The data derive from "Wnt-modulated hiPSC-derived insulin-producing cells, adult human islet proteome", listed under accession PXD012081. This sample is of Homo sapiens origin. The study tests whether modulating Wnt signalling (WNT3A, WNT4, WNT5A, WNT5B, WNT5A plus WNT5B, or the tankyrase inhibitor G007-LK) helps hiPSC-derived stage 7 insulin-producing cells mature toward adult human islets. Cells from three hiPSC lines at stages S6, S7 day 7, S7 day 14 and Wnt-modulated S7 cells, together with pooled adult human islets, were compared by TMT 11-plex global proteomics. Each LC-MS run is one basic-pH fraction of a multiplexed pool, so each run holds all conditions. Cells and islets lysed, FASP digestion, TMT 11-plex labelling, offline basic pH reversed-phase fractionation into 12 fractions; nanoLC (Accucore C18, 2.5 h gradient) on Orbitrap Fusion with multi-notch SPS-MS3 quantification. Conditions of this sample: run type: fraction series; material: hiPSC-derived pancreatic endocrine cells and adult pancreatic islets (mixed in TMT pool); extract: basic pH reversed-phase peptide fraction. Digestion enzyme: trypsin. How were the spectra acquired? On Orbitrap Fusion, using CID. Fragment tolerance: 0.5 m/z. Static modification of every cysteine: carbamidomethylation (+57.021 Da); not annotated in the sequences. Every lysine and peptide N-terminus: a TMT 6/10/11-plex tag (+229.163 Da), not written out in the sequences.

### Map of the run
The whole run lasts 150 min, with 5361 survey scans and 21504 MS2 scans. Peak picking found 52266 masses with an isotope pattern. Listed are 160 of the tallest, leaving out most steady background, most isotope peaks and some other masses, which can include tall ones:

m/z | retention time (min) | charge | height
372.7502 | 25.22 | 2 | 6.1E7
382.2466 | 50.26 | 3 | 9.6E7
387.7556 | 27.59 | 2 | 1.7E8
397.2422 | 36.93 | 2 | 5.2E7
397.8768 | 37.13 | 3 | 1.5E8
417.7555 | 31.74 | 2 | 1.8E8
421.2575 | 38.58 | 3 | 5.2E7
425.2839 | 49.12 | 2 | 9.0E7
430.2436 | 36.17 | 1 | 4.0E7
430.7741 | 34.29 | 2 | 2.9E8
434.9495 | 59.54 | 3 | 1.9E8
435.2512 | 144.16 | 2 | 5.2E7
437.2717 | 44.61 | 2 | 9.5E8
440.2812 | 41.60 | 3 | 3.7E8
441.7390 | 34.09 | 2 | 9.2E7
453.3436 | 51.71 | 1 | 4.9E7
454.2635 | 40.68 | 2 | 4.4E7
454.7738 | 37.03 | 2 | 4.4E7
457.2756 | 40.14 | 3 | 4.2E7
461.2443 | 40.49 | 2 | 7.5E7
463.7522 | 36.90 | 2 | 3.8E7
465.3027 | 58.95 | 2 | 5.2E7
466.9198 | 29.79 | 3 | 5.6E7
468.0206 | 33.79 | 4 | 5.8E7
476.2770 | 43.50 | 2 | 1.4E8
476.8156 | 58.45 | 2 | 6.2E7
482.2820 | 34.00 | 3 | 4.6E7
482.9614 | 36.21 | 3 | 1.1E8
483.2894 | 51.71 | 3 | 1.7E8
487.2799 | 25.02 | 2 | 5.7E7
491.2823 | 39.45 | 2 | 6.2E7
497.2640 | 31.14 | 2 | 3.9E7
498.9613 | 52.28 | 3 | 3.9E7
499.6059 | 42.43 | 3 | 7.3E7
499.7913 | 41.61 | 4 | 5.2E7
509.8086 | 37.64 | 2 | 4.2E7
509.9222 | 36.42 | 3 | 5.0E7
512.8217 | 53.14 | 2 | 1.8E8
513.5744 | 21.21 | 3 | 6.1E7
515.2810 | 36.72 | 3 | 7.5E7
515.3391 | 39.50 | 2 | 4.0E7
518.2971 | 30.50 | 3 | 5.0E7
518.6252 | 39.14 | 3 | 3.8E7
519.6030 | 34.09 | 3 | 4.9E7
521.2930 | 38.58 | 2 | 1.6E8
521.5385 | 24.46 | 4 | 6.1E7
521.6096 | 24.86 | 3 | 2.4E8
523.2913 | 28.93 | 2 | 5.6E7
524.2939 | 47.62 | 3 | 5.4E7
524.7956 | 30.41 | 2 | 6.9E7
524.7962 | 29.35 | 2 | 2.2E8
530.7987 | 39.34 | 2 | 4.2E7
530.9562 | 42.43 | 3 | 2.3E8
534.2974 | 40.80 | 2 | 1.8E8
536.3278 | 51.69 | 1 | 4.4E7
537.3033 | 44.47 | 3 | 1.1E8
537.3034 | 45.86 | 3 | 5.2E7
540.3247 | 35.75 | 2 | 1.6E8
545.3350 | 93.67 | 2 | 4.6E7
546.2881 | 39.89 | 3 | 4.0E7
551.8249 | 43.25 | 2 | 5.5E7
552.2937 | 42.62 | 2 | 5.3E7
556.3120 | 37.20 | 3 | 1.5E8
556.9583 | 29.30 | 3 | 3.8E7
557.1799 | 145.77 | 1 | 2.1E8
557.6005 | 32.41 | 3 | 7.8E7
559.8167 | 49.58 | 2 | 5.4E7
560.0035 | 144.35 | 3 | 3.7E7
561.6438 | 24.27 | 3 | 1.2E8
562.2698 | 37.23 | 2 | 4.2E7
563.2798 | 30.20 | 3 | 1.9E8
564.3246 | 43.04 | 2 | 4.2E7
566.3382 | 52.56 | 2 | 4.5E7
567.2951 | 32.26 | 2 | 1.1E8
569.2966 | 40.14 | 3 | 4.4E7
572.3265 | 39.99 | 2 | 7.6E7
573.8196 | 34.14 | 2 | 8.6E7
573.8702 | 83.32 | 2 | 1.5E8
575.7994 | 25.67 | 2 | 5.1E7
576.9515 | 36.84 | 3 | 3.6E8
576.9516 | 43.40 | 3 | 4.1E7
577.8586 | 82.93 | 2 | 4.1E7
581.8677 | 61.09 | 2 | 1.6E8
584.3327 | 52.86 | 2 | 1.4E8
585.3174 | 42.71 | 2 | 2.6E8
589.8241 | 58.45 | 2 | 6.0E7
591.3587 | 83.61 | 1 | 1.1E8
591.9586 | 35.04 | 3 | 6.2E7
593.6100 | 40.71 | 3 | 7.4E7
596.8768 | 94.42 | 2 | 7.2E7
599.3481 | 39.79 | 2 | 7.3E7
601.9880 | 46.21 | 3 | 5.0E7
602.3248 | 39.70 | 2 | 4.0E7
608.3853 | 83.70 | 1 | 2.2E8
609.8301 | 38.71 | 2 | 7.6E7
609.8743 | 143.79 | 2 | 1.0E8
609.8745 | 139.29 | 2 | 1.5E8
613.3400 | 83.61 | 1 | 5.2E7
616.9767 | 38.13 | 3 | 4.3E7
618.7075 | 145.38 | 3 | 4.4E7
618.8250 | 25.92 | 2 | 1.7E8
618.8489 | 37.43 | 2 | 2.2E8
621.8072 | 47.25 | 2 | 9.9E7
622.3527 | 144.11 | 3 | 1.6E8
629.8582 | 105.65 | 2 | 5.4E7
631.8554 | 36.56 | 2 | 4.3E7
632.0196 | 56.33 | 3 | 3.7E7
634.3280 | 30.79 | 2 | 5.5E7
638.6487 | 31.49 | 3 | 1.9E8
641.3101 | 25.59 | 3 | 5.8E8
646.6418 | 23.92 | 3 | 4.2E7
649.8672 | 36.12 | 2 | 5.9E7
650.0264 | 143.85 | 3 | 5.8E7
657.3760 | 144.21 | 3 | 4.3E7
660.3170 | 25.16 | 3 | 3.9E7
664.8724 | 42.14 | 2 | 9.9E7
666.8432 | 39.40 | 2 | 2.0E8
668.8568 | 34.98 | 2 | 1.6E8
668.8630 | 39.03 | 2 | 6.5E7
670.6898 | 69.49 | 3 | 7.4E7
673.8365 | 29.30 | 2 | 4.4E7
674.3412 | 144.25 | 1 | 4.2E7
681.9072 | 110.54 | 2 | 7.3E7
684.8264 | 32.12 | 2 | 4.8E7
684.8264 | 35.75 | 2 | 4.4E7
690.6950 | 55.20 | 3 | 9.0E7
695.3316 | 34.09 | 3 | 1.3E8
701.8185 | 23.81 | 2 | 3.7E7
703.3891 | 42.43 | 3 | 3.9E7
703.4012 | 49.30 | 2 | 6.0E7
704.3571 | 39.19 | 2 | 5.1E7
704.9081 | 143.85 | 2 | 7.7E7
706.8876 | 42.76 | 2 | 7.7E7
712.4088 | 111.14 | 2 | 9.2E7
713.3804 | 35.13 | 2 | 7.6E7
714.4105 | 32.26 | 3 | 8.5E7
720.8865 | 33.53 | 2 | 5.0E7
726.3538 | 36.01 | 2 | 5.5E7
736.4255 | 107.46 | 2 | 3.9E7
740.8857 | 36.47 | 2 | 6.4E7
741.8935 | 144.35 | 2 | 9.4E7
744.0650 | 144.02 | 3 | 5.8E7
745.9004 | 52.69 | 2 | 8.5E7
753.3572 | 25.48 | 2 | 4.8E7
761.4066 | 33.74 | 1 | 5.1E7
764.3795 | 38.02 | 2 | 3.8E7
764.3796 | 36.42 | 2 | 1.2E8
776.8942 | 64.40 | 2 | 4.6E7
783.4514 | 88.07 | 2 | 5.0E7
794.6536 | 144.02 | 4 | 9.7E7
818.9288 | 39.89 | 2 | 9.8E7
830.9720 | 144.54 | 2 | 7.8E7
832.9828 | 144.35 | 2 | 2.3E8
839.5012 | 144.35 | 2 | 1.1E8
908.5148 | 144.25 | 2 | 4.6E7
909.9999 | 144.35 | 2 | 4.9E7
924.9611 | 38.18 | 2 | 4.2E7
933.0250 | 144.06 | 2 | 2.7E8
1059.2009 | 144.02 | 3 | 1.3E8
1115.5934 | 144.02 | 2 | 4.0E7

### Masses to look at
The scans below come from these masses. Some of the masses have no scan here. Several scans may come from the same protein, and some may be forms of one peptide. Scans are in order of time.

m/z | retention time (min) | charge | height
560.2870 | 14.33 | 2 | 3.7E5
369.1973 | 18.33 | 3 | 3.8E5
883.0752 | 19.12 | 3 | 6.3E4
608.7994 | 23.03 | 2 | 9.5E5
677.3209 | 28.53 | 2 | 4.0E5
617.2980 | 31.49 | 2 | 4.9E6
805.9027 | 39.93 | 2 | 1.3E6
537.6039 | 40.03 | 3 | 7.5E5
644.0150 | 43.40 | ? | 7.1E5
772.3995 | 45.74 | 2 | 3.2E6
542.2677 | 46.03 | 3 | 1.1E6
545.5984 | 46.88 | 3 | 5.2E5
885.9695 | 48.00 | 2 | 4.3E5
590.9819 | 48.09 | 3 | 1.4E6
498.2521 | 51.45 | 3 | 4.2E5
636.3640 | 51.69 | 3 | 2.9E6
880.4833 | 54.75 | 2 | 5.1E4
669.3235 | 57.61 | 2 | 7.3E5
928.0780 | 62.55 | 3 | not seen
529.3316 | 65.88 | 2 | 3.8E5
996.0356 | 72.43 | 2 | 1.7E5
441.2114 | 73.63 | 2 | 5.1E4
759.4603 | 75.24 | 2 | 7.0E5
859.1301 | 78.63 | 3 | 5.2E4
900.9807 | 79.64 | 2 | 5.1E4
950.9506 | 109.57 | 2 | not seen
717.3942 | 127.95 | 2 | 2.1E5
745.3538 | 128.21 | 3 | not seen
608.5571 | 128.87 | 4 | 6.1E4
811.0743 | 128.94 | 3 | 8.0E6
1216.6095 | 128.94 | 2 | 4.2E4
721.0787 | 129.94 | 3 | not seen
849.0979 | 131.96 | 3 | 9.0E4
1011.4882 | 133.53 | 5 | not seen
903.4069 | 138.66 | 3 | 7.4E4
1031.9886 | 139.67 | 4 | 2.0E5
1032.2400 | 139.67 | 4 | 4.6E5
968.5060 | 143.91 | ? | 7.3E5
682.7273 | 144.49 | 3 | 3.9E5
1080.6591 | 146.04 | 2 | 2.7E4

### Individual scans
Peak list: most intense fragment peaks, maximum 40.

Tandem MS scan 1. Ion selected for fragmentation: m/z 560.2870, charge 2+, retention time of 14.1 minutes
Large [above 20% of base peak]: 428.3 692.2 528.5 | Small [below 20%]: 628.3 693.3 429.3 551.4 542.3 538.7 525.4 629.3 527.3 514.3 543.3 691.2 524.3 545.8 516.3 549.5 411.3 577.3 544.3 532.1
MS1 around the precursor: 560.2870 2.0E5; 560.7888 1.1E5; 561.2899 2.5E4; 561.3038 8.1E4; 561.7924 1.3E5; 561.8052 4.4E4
Assignment: AM[Oxidation]EDPGVR
Assignment confidence: very likely, 90%
Source protein: Stalled ribosome sensor GCN1 (GCN1, Q92616)
Peaks accounted for:
428.3 y4+
692.2 b4+
525.4 y5-H2O+
551.4 p-H2O++
429.3 y4+ 13C
693.3 b4+ 13C

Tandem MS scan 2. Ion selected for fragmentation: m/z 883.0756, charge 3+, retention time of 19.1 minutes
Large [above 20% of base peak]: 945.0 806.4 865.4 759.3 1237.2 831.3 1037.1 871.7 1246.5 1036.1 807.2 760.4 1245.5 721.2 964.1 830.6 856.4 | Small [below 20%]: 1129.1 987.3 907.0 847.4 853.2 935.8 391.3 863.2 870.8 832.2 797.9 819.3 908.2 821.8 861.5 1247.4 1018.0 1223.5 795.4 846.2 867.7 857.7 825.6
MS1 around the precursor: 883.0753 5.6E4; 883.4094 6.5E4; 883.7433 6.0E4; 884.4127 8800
Assignment: KGDVEGSQSQDEGEGSGESER with a sodium ion in place of a proton (+21.982 Da); the site is not settled
Assignment confidence: toss-up, 40%
Competing matches: anything else - toss-up, 60%
Source protein: Structural maintenance of chromosomes protein 3 (SMC3, Q9UQE7), if the peptide is right
Peaks accounted for:
391.3 y3+
721.2 y7+
907.0 y9+
831.3 y16++
945.0 y18++
759.3 b3+
795.4 b11++
870.8 b12++
964.1 b14++
1036.1 b16++
1129.1 b18++
1237.2 b20++
821.8 y16-H2O++
935.8 y18-H2O++
760.4 b3+ 13C
908.2 y9+ 13C

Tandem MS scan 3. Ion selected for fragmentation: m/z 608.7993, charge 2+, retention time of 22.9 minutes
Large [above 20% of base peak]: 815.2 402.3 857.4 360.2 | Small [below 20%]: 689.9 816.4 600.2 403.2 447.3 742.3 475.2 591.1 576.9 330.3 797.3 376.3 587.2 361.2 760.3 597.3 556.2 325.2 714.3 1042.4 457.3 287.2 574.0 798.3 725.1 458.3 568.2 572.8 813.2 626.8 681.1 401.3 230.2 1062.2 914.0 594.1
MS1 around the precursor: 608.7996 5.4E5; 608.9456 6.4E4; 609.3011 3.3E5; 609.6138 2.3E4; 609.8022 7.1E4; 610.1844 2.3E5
Assignment: DPNWNGER
Assignment confidence: very likely, 90%
Source protein: Protein CASC3 (CASC3, O15234)
Peaks accounted for:
475.2 y4+
556.2 b3+
742.3 b4+
1042.4 b7+
714.3 a4+

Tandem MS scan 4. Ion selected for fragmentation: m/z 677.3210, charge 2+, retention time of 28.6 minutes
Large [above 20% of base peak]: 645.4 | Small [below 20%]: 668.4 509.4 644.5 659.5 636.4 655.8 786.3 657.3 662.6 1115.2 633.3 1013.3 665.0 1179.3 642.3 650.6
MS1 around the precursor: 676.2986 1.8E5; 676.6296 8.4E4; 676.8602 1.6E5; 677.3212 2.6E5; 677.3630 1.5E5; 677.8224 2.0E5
Assignment: QAVEEM[Oxidation]MDR
Assignment confidence: toss-up, 45%
Competing matches: QAVEEMM[Oxidation]DR - toss-up, 40%
Too few site-determining ions to place the modification firmly.
Source protein: Shootin-1 (SHTN1, A0MZ66)
Peaks accounted for, taking the likeliest candidate:
657.3 b4+
786.3 b5+
668.4 p-H2O++

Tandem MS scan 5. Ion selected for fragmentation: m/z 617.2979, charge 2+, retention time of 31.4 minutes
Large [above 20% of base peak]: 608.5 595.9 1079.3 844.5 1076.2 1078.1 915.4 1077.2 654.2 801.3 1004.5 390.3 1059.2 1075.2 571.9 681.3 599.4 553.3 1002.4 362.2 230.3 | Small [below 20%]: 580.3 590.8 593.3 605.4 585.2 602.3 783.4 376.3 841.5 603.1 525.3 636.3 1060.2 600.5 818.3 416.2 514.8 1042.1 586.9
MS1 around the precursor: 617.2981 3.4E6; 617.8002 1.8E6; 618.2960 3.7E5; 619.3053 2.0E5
Assignment: CYTFNSGR
Assignment confidence: near certain, 99%
Source protein: Acid-sensing ion channel 1 (ASIC1, P78348)
Peaks accounted for:
580.3 y5+
681.3 y6+
844.5 y7+
390.3 b1+
553.3 b2+
654.2 b3+
801.3 b4+
915.4 b5+
1002.4 b6+
1059.2 b7+
416.2 y4-NH3+
636.3 b3-H2O+
783.4 b4-H2O+
362.2 a1+
525.3 a2+
608.5 p-H2O++
1060.2 b7+ 13C

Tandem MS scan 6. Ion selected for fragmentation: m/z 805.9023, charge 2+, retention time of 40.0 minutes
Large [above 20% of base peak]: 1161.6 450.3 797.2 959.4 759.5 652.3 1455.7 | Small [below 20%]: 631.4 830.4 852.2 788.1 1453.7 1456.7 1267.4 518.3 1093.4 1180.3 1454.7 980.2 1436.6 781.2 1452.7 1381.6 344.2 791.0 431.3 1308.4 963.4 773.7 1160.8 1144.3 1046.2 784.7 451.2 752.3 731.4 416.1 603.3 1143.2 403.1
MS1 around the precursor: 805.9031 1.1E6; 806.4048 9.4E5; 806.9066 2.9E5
Assignment: NSSLQAESDFQR
Assignment confidence: near certain, 99%
Source protein: Ubiquitin carboxyl-terminal hydrolase 40 (USP40, Q9NVE5)
Peaks accounted for:
450.3 y3+
652.3 y5+
781.2 y6+
852.2 y7+
980.2 y8+
1093.4 y9+
1180.3 y10+
1267.4 y11+
344.2 b1+
431.3 b2+
518.3 b3+
631.4 b4+
759.5 b5+
830.4 b6+
959.4 b7+
1046.2 b8+
1161.6 b9+
1308.4 b10+
1436.6 b11+
963.4 y8-NH3+
1144.3 b9-NH3+
403.1 a2+
603.3 a4+
731.4 a5+
797.2 p-H2O++
451.2 y3+ 13C

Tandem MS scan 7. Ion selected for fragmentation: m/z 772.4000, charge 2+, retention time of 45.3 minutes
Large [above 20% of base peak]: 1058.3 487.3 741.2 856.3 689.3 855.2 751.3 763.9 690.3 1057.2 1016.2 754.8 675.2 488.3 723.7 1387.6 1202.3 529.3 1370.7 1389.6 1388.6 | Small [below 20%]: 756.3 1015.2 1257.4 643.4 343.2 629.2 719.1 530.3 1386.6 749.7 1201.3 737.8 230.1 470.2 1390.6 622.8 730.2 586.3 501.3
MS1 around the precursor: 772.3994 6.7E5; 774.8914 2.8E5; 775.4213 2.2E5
Assignment: LGEGGPDSDQAIR
Assignment confidence: near certain, 99%
Source protein: Protein FAM234A (FAM234A, Q9H0X4)
Peaks accounted for:
487.3 y4+
689.3 y6+
1015.2 y10+
1201.3 y12+
343.2 b1+
529.3 b3+
586.3 b4+
643.4 b5+
855.2 b7+
1057.2 b9+
470.2 y4-NH3+
501.3 a3+
488.3 y4+ 13C

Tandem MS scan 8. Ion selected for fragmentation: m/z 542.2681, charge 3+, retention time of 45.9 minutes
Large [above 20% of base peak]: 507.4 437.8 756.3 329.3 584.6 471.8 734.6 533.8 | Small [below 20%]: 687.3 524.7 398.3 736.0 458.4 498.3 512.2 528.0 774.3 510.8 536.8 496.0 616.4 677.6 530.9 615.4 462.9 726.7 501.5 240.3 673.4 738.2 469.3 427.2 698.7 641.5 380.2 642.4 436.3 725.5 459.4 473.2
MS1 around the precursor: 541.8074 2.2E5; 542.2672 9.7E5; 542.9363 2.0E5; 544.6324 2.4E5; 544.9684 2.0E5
Assignment: LDTNCCGFRPR
Assignment confidence: very likely, 85%
Competing matches: anything else - long shot, 15%
Source protein: Golgi-associated kinase 1B (GASK1B, Q6UWH4)
Peaks accounted for:
533.8 y8++
584.6 y9++
458.4 b2+
673.4 b4+
459.4 b2+ 13C

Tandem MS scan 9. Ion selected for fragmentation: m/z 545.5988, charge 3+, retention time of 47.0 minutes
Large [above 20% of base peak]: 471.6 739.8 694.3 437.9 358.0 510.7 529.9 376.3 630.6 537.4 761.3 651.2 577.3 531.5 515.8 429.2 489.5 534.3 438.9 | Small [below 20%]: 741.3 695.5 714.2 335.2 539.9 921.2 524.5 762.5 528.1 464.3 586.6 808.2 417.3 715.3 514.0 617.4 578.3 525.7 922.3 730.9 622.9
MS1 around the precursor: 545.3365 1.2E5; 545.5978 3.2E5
Assignment: GYEDGGIHLECR
Assignment confidence: very likely, 85%
Competing matches: anything else - long shot, 15%
Source protein: Butyrophilin subfamily 3 member A2 (BTN3A2, P78410) (or a close relative)
Peaks accounted for:
335.2 y2+
464.3 y3+
577.3 y4+
714.2 y5+
471.6 y8++
694.3 b4+
808.2 b6+
921.2 b7+
529.9 b8++
586.6 b9++
651.2 b10++
730.9 b11++
539.9 p-H2O+++
578.3 y4+ 13C
922.3 b7+ 13C

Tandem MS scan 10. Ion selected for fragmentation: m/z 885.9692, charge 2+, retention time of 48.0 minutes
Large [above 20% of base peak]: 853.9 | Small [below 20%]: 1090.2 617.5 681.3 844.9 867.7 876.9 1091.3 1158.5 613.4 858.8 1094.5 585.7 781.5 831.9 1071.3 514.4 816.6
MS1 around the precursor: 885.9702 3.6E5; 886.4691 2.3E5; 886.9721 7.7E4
Assignment: GGLGVSSSTDGTM[Oxidation]K
Assignment confidence: very likely, 90%
Source protein: Proteasomal ATPase-associated factor 1 (PAAF1, Q9BRP4)
Peaks accounted for:
681.3 y4+
1090.2 b10+
876.9 p-H2O++
1091.3 b10+ 13C

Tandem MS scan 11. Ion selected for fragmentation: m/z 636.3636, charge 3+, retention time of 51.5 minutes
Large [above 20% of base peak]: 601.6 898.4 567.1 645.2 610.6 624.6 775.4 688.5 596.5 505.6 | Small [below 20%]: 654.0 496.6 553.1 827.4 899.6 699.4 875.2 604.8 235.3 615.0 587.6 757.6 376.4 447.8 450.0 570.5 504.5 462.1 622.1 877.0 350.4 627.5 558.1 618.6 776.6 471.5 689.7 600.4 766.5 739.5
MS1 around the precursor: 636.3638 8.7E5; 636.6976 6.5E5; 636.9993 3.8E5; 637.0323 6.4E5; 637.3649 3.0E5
Assignment: LQVEQAPHSSPGAK
Assignment confidence: near certain, 99%
Source protein: Guanosine-3',5'-bis(diphosphate) 3'-pyrophosphohydrolase MESH1 (HDDC3, Q8N4P3)
Peaks accounted for:
376.4 y1+
504.5 y3+
601.6 y4+
688.5 y5+
775.4 y6+
505.6 y8++
604.8 y10++
471.5 b2+
570.5 b3+
699.4 b4+
827.4 b5+
898.4 b6+
567.1 b8++
610.6 b9++
654.0 b10++
766.5 b13++
447.8 y7-H2O++
496.6 y8-H2O++
645.2 b10-H2O++
776.6 y6+ 13C

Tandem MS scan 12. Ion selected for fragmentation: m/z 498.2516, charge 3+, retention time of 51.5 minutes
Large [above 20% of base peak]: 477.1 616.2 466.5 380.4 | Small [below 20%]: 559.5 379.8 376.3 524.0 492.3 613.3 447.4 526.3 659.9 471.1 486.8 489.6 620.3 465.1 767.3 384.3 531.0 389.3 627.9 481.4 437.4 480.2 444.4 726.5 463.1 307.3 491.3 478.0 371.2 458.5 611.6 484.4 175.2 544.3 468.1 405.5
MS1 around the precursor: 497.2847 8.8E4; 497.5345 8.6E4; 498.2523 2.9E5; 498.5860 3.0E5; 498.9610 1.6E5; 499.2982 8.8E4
Assignment: NFEM[Oxidation]LSHVDR
Assignment confidence: near certain, 99%
Source protein: Zinc finger MYM-type protein 3 (ZMYM3, Q14202)
Peaks accounted for:
175.2 y1+
389.3 y3+
526.3 y4+
613.3 y5+
307.3 y5++
726.5 y6+
437.4 y7++
491.3 b2+
620.3 b3+
767.3 b4+
484.4 b6++
659.9 b9++
371.2 y3-H2O+
492.3 p-H2O+++

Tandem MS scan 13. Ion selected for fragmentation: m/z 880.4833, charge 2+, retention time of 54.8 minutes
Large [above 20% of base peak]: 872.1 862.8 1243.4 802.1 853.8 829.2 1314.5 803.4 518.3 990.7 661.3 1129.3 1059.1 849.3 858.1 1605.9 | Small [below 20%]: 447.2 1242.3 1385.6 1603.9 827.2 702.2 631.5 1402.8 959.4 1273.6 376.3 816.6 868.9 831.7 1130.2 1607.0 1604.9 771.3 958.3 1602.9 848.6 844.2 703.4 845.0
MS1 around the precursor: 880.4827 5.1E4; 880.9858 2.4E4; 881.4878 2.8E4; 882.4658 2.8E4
Assignment: EENAEQQALAAK
Assignment confidence: near certain, 99%
Source protein: Structural maintenance of chromosomes protein 3 (SMC3, Q9UQE7)
Peaks accounted for:
376.3 y1+
447.2 y2+
518.3 y3+
631.5 y4+
702.2 y5+
958.3 y7+
802.1 b5+
1129.3 b8+
1242.3 b9+
872.1 p-NH3++
1130.2 b8+ 13C

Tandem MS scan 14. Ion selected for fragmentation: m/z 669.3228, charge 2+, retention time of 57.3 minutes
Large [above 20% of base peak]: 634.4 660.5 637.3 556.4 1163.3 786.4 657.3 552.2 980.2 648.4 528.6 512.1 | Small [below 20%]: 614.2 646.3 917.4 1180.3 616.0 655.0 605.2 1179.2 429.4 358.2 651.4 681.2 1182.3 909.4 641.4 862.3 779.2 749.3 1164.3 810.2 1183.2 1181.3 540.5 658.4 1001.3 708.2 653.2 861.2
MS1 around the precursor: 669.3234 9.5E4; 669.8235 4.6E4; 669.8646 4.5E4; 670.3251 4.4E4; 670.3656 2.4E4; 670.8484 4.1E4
Assignment: QAVEEMMDR
Assignment confidence: near certain, 99%
Source protein: Shootin-1 (SHTN1, A0MZ66)
Peaks accounted for:
552.2 y4+
681.2 y5+
810.2 y6+
909.4 y7+
980.2 y8+
358.2 b1+
429.4 b2+
657.3 b4+
786.4 b5+
917.4 b6+
660.5 p-H2O++
658.4 b4+ 13C

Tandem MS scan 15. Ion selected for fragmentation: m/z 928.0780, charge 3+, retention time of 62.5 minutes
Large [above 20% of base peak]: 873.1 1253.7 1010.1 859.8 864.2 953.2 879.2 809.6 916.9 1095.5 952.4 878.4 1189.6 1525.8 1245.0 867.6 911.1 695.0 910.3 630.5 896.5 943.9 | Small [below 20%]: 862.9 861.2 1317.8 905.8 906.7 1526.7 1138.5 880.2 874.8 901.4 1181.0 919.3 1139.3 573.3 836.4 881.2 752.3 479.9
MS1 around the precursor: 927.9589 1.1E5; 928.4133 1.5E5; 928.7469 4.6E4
Assignment: LRTQDDGEDENNTWNGNSTQQM
Assignment confidence: very likely, 90%
Source protein: UBX domain-containing protein 4 (UBXN4, Q92575)
Peaks accounted for:
879.2 y8+
479.9 b6++
630.5 b9++
695.0 b10++
752.3 b11++
859.8 b13++
952.4 b14++
1095.5 b17++
1138.5 b18++
880.2 y8+ 13C

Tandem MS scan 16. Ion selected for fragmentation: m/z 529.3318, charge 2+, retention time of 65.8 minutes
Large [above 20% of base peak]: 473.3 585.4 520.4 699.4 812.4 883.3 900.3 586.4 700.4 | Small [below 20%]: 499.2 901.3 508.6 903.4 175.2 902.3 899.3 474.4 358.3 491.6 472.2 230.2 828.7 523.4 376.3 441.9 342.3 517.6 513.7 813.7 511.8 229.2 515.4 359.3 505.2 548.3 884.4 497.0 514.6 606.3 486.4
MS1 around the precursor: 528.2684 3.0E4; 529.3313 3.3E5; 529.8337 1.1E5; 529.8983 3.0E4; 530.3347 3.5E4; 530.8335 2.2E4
Assignment: QDILLAR
Assignment confidence: near certain, 99%
Source protein: Guanine nucleotide-binding protein subunit alpha-13 (GNA13, Q14344) (or a close relative)
Peaks accounted for:
175.2 y1+
359.3 y3+
472.2 y4+
585.4 y5+
700.4 y6+
358.3 b1+
473.3 b2+
699.4 b4+
812.4 b5+
229.2 y2-NH3+
520.4 p-H2O++
474.4 b2+ 13C

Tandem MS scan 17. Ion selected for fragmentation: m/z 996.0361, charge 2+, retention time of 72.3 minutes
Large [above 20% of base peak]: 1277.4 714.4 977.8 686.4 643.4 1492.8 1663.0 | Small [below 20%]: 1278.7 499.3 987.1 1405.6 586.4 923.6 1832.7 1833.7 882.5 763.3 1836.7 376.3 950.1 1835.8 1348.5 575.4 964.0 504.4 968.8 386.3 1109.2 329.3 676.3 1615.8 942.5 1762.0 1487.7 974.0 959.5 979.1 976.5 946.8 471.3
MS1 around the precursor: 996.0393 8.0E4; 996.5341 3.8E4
Assignment: VGLSGAPADACSTAQK
Assignment confidence: near certain, 99%
Source protein: N-acylneuraminate cytidylyltransferase (CMAS, Q8NFW8)
Peaks accounted for:
376.3 y1+
504.4 y2+
575.4 y3+
676.3 y4+
763.3 y5+
923.6 y6+
1277.4 y10+
1348.5 y11+
1405.6 y12+
1492.8 y13+
1663.0 y15+
329.3 b1+
386.3 b2+
499.3 b3+
586.4 b4+
643.4 b5+
714.4 b6+
882.5 b8+
1487.7 b14+
1615.8 b15+
976.5 y7-H2O+
471.3 a3+
686.4 a6+
987.1 p-H2O++

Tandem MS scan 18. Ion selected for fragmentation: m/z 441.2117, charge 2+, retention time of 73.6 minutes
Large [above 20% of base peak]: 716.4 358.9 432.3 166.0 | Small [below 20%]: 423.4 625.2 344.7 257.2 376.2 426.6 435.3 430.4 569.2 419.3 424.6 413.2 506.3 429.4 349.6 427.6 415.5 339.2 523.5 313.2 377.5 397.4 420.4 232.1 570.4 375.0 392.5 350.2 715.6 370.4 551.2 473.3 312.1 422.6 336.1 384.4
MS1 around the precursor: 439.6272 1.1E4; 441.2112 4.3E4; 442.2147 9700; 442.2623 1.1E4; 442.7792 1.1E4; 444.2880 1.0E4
Assignment: not identified

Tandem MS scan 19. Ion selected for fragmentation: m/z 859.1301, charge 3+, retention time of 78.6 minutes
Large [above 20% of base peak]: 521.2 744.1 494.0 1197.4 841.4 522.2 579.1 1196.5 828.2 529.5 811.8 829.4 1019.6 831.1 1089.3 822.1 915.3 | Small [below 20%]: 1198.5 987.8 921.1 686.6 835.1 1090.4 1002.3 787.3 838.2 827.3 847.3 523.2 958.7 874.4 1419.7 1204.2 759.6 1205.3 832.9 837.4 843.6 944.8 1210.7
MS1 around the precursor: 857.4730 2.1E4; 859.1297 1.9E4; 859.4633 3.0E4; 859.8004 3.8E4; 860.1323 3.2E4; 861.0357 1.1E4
Assignment: KLGNDAVSQDSSSPALSGVER
Assignment confidence: very likely, 90%
Source protein: F-actin-uncapping protein LRRC16A (CARMIL1, Q5VZK9)
Peaks accounted for:
828.2 y8+
915.3 y9+
1002.3 y10+
1089.3 y11+
1204.2 y12+
1419.7 y14+
759.6 y15++
494.0 b5++
529.5 b6++
579.1 b7++
686.6 b9++
744.1 b10++
787.3 b11++
831.1 b12++
874.4 b13++
958.7 b15++
1090.4 y11+ 13C
1205.3 y12+ 13C

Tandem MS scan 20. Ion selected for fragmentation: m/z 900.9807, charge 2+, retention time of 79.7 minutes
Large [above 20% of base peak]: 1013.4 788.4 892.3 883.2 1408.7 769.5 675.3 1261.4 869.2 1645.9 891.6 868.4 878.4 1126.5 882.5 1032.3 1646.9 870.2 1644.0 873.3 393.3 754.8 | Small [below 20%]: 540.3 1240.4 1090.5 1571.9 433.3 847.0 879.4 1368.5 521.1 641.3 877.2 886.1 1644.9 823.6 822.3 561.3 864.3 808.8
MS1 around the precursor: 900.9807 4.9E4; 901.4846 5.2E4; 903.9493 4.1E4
Assignment: YFTQEDINQGK
Assignment confidence: near certain, 99%
Source protein: Extracellular matrix organizing protein FRAS1 (FRAS1, Q86XX4)
Peaks accounted for:
433.3 y2+
561.3 y3+
675.3 y4+
788.4 y5+
1261.4 y9+
1408.7 y10+
393.3 b1+
540.3 b2+
641.3 b3+
769.5 b4+
1013.4 b6+
1126.5 b7+
1368.5 b9+
892.3 p-H2O++

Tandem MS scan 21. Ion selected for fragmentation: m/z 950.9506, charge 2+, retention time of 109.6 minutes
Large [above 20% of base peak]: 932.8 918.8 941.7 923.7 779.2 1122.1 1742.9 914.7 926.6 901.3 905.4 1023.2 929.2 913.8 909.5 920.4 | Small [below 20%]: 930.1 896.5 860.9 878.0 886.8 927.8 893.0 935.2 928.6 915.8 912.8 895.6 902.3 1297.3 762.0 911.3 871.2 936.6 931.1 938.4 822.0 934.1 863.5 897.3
Assignment: GGMESMSNVPYVMNR
Assignment confidence: toss-up, 50%
Competing matches: anything else - toss-up, 50%
Source protein: Acetyl-CoA acetyltransferase, mitochondrial (ACAT1, P24752), if the peptide is right
Peaks accounted for:
779.2 y6+
1297.3 y11+
822.0 b6+
1023.2 b8+
1122.1 b9+
941.7 p-H2O++

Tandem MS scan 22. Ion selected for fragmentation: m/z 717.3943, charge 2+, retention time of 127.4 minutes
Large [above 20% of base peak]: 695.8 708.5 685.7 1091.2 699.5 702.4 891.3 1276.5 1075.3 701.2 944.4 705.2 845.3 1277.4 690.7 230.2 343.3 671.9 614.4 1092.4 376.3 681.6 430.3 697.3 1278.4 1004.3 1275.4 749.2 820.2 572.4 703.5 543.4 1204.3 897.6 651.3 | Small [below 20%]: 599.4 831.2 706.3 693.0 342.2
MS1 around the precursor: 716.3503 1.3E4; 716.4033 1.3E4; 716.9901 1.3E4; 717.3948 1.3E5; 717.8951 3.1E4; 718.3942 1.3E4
Assignment: LSLAACVMPSR
Assignment confidence: near certain, 99%
Source protein: Stalled ribosome sensor GCN1 (GCN1, Q92616)
Peaks accounted for:
749.2 y6+
820.2 y7+
891.3 y8+
1004.3 y9+
1091.2 y10+
343.3 b1+
430.3 b2+
543.4 b3+
614.4 b4+
845.3 b6+
944.4 b7+
1075.3 b8+
342.2 y3-NH3+
708.5 p-H2O++
1092.4 y10+ 13C

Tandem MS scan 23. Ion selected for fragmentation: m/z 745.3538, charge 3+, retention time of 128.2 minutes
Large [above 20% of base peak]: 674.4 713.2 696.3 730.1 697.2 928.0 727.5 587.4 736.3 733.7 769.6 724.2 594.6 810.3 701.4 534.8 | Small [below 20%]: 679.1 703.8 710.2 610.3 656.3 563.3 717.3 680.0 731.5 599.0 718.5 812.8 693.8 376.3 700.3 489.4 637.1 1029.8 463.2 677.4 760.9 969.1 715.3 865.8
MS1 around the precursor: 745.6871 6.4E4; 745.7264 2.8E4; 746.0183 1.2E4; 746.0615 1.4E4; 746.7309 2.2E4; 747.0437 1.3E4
Assignment: TVYCTDVGADLLSM[Oxidation]CQR
Assignment confidence: very likely, 90%
Source protein: Methyltransferase-like protein 22 (METTL22, Q9BUU2)
Peaks accounted for:
463.2 y3+
610.3 y4+
810.3 y6+
563.3 b8++
599.0 b9++
656.3 b10++
713.2 b11++
769.6 b12++
679.1 y5-H2O+
703.8 b11-H2O++

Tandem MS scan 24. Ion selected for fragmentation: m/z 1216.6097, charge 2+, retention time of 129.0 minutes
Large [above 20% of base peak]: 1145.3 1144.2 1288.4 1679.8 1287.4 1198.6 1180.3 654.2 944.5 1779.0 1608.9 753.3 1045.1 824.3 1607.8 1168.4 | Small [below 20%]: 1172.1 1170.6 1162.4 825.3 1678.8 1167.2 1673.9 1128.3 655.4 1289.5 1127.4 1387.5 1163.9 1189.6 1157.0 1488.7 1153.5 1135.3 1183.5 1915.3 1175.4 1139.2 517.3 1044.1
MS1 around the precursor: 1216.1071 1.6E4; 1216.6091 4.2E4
Assignment: HSAEVAGYQDSIGQLENDLR selected as M+1
Assignment confidence: very likely, 90%
Source protein: Alpha-internexin (INA, Q16352)
Peaks accounted for:
517.3 y4+
944.5 y8+
1144.2 y10+
1387.5 y12+
1607.8 y14+
1678.8 y15+
654.2 b4+
753.3 b5+
824.3 b6+
1287.4 b10+
1127.4 y10-NH3+
655.4 b4+ 13C

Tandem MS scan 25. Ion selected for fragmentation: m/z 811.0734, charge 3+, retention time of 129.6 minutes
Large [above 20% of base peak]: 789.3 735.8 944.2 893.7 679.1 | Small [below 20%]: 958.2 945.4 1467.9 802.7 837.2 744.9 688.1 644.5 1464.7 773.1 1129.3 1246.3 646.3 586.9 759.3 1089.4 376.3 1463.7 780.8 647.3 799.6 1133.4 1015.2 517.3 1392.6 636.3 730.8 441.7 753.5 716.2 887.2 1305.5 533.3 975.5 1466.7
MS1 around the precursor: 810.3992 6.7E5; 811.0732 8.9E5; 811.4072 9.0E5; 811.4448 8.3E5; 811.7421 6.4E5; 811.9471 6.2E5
Assignment: HSAEVAGYQDSIGQLENDLR
Assignment confidence: near certain, 99%
Source protein: Alpha-internexin (INA, Q16352)
Peaks accounted for:
517.3 y4+
646.3 y5+
759.3 y6+
887.2 y7+
944.2 y8+
753.5 b5+
586.9 b9++
644.5 b10++
688.1 b11++
744.9 b12++
773.1 b13++
837.2 b14++
893.7 b15++
958.2 b16++
1015.2 b17++
1129.3 b19++
636.3 b4-H2O+
679.1 b11-H2O++ or b11-NH3++
735.8 b12-H2O++ or b12-NH3++
945.4 y8+ 13C

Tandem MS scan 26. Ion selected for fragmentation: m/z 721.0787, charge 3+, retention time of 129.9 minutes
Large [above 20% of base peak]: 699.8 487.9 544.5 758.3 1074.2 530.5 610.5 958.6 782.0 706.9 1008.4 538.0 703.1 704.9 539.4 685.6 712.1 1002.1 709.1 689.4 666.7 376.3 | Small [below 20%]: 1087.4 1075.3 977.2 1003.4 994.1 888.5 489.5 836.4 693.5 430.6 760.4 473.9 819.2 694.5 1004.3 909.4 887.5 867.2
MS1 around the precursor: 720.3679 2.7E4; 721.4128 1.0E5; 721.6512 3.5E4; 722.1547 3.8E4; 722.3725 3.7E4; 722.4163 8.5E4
Assignment: CKLNLPPYLTQEAR
Assignment confidence: likely, 65%
Competing matches: anything else - long shot, 35%
Source protein: Ribosomal protein S6 kinase beta-1 (RPS6KB1, P23443), if the peptide is right
Peaks accounted for:
977.2 y8+
489.5 y8++
1074.2 y9+
538.0 y9++
430.6 b3++
487.9 b4++
1087.4 b5+
544.5 b5++
958.6 b12++
994.1 b13++
1075.3 y9+ 13C

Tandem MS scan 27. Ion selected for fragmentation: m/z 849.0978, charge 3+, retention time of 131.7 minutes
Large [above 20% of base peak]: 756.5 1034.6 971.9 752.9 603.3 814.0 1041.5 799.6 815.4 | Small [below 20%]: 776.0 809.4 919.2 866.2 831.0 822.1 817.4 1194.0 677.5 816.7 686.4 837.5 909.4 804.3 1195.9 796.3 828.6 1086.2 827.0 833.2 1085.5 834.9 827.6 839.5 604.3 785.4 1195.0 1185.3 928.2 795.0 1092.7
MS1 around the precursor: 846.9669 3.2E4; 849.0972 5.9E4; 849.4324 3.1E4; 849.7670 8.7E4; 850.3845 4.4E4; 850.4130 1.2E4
Assignment: MVQSEDDARQDIIPDVEISR
Assignment confidence: very likely, 90%
Source protein: MAP kinase-activating death domain protein (MADD, Q8WXG6)
Peaks accounted for:
603.3 y5+
815.4 y7+
1041.5 y9+
756.5 y13++
814.0 y14++
804.3 b5+
919.2 b6+
1034.6 b7+
752.9 b11++
809.4 b12++
866.2 b13++
971.9 b15++
1086.2 b17++
686.4 b10-H2O++
604.3 y5+ 13C

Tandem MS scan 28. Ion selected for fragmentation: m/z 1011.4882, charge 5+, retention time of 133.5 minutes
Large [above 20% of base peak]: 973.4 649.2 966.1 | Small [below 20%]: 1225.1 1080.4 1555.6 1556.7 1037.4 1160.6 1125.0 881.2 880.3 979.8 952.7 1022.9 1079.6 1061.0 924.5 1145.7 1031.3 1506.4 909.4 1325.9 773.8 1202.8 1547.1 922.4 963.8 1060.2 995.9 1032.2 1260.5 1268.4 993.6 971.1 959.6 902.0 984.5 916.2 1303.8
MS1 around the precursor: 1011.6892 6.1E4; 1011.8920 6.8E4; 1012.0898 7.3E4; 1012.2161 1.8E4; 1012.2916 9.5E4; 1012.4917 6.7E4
Assignment: AVSDWIDEQEKGSSEQAESDNMDVPPEDDSKEGAGEQK
Assignment confidence: very likely, 90%
Source protein: Interleukin enhancer-binding factor 3 (ILF3, Q12906)
Peaks accounted for:
924.5 y13++
1202.8 y18++
880.3 b11++
952.7 b13++
995.9 b14++
1125.0 b16++
1160.6 b17++
1225.1 b18++
1268.4 b19++
1325.9 b20++
1555.6 b24++

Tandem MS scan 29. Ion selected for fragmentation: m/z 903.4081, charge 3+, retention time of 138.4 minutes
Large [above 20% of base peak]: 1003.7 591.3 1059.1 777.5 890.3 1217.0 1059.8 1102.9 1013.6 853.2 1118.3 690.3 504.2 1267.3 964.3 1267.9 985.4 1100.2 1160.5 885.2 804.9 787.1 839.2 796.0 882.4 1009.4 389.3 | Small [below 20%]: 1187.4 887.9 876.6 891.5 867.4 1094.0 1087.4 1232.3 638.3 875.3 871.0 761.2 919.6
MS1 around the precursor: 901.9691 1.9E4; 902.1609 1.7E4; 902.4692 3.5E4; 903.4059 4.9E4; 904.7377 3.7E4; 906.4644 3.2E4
Assignment: DGEM[Oxidation]VLLDGGCESSCYVSDITR
Assignment confidence: near certain, 99%
Source protein: Xaa-Pro aminopeptidase 3 (XPNPEP3, Q9NQH7)
Peaks accounted for:
389.3 y3+
504.2 y4+
591.3 y5+
690.3 y6+
1013.6 y8+
1187.4 y10+
777.5 b5+
890.3 b6+
1003.7 b7+
1118.3 b8+
761.2 b12++
804.9 b13++
1059.8 b17++
1102.9 b18++
1160.5 b19++
1217.0 b20++
1267.9 b21++
985.4 b7-H2O+
839.2 b14-H2O++
919.6 b15-H2O++
1094.0 b18-H2O++
796.0 y14++ or b13-H2O++
853.2 y15++ or y7+
891.5 b6+ 13C

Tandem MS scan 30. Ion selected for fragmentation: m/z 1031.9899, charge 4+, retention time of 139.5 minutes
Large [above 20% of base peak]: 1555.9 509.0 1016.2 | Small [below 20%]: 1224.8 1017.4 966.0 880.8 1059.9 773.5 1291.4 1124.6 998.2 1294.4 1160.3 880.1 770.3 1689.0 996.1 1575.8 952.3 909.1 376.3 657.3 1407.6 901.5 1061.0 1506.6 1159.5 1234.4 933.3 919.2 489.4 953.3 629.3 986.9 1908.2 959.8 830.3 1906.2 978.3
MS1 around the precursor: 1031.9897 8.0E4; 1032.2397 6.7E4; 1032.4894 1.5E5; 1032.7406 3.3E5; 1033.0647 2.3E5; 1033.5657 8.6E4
Against scan 28, this peptide measures about 928.47 Da lighter. The peaks in common include scan 28's b13++, b14++, b16++, b17++ and b18++.
Assignment: AVSDWIDEQEKGSSEQAESDNMDVPPEDDSK
Assignment confidence: very likely, 90%
Source protein: Interleukin enhancer-binding factor 3 (ILF3, Q12906)
Peaks accounted for:
376.3 y1+
919.2 y6+
901.5 b6+
880.8 b11++
909.1 b12++
952.3 b13++
996.1 b14++
1124.6 b16++
1160.3 b17++
1224.8 b18++
770.3 b5-H2O+
509.0 y7++ or b7++
1016.2 y7+ or b7+

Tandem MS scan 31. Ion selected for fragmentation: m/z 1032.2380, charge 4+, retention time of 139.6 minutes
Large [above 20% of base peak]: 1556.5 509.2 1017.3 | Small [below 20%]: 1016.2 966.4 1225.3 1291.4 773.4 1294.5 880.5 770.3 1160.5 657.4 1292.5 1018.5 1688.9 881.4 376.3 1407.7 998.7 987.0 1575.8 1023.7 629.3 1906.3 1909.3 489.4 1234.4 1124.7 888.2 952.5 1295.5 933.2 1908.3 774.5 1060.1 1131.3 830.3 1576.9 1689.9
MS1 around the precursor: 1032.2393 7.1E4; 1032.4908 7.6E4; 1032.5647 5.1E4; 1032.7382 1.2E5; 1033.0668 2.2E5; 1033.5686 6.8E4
Assignment: AVSDWIDEQEKGSSEQAESDNMDVPPEDDSK selected as M+1
Assignment confidence: toss-up, 55%
Competing matches: AVSDWIDEQEKGSSEQAESDN[Deamidated]MDVPPEDDSK - long shot, 15%; AVSDWIDEQEKGSSEQ[Deamidated]AESDNMDVPPEDDSK - long shot, 10%; anything else - long shot, 20%
Source protein: Interleukin enhancer-binding factor 3 (ILF3, Q12906), if the peptide is right
Peaks accounted for, taking the likeliest candidate:
880.5 b11++
952.5 b13++
1124.7 b16++
1160.5 b17++
770.3 b5-H2O+
509.2 y7++ or b7++
1016.2 y7+ or b7+

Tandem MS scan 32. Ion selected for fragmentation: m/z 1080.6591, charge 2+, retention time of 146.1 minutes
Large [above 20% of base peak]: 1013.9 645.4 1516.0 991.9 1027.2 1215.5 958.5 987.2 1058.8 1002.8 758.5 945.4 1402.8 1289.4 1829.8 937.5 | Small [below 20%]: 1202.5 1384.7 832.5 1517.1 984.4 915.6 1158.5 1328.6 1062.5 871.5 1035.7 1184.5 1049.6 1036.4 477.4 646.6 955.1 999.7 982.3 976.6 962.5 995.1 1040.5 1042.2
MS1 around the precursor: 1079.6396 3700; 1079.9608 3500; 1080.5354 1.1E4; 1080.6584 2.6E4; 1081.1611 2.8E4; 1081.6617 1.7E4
Assignment: TPIGSFLGSLSLLPATK
Assignment confidence: near certain, 99%
Source protein: Acetyl-CoA acetyltransferase, mitochondrial (ACAT1, P24752)
Peaks accounted for:
477.4 y2+
645.4 y4+
758.5 y5+
871.5 y6+
958.5 y7+
1158.5 y9+
1215.5 y10+
1328.6 y11+
1829.8 y16+
915.6 y16++
832.5 b6+
945.4 b7+
1202.5 b10+
1289.4 b11+
1402.8 b12+
1516.0 b13+
984.4 b8-H2O+
1184.5 b10-H2O+
1384.7 b12-H2O+
646.6 y4+ 13C
1517.1 b13+ 13C

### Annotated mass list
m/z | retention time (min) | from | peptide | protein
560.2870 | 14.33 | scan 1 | AM[Oxidation]EDPGVR | GCN1
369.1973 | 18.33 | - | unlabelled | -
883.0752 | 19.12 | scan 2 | KGDVEGSQSQDEGEGSGESER plus a sodium ion in place of a proton (+21.982 Da), site not determined (only a guess) | SMC3, if the peptide is right
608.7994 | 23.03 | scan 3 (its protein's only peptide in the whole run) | DPNWNGER | CASC3 (rests on one peptide)
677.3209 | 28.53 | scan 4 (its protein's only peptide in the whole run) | QAVEEM[Oxidation]MDR (site uncertain) | SHTN1 (rests on one peptide)
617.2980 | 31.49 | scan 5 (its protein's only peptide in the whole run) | CYTFNSGR | ASIC1 (rests on one peptide)
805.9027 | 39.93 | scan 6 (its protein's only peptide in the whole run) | NSSLQAESDFQR | USP40 (rests on one peptide)
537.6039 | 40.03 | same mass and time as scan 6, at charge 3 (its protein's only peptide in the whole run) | NSSLQAESDFQR | USP40 (rests on one peptide)
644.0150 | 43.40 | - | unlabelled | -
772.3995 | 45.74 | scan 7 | LGEGGPDSDQAIR | FAM234A
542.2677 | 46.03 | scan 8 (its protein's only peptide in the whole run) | LDTNCCGFRPR | GASK1B (rests on one peptide)
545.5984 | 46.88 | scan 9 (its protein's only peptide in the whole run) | GYEDGGIHLECR | BTN3A2 (or a close relative) (rests on one peptide)
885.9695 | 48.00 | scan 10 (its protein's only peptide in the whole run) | GGLGVSSSTDGTM[Oxidation]K | PAAF1 (rests on one peptide)
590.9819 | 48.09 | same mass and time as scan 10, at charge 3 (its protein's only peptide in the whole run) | GGLGVSSSTDGTM[Oxidation]K | PAAF1 (rests on one peptide)
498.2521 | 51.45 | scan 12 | NFEM[Oxidation]LSHVDR | ZMYM3
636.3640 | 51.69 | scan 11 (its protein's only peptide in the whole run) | LQVEQAPHSSPGAK | HDDC3 (rests on one peptide)
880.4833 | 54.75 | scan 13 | EENAEQQALAAK | SMC3
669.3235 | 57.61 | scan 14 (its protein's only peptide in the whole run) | QAVEEMMDR | SHTN1 (rests on one peptide)
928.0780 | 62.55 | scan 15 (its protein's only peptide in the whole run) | LRTQDDGEDENNTWNGNSTQQM | UBXN4 (rests on one peptide)
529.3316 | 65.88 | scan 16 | QDILLAR | GNA13 (or a close relative)
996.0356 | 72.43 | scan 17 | VGLSGAPADACSTAQK | CMAS
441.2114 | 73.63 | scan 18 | unlabelled | -
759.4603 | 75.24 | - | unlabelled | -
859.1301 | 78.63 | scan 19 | KLGNDAVSQDSSSPALSGVER | CARMIL1
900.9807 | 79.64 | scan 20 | YFTQEDINQGK | FRAS1
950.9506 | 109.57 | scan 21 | GGMESMSNVPYVMNR (uncertain) | ACAT1, if the peptide is right
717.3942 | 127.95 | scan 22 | LSLAACVMPSR | GCN1
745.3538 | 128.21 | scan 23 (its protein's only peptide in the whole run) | TVYCTDVGADLLSM[Oxidation]CQR | METTL22 (rests on one peptide)
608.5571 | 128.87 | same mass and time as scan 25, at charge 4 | HSAEVAGYQDSIGQLENDLR | INA
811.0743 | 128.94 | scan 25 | HSAEVAGYQDSIGQLENDLR | INA
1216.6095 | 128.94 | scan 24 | HSAEVAGYQDSIGQLENDLR selected as M+1 | INA
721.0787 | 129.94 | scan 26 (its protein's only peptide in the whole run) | CKLNLPPYLTQEAR (uncertain) | RPS6KB1, if the peptide is right (rests on one peptide)
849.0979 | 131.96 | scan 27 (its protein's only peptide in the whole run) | MVQSEDDARQDIIPDVEISR | MADD (rests on one peptide)
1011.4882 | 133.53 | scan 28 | AVSDWIDEQEKGSSEQAESDNMDVPPEDDSKEGAGEQK | ILF3
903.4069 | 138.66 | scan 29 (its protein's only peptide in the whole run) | DGEM[Oxidation]VLLDGGCESSCYVSDITR | XPNPEP3 (rests on one peptide)
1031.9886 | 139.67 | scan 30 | AVSDWIDEQEKGSSEQAESDNMDVPPEDDSK | ILF3
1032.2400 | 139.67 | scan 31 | AVSDWIDEQEKGSSEQAESDNMDVPPEDDSK selected as M+1 (uncertain) | ILF3, if the peptide is right
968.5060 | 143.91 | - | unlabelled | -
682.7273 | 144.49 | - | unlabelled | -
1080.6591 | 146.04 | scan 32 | TPIGSFLGSLSLLPATK | ACAT1

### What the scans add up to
- Scans 1 and 22: 2 peptides of Stalled ribosome sensor GCN1 (GCN1, Q92616). These scans cover residues 902-912 and 2394-2401 of its 2671 residues.
- Scans 28 and 30: 2 peptides of Interleukin enhancer-binding factor 3 (ILF3, Q12906). These scans cover residues 44-81 of its 894 residues. Scan 31 may belong here too.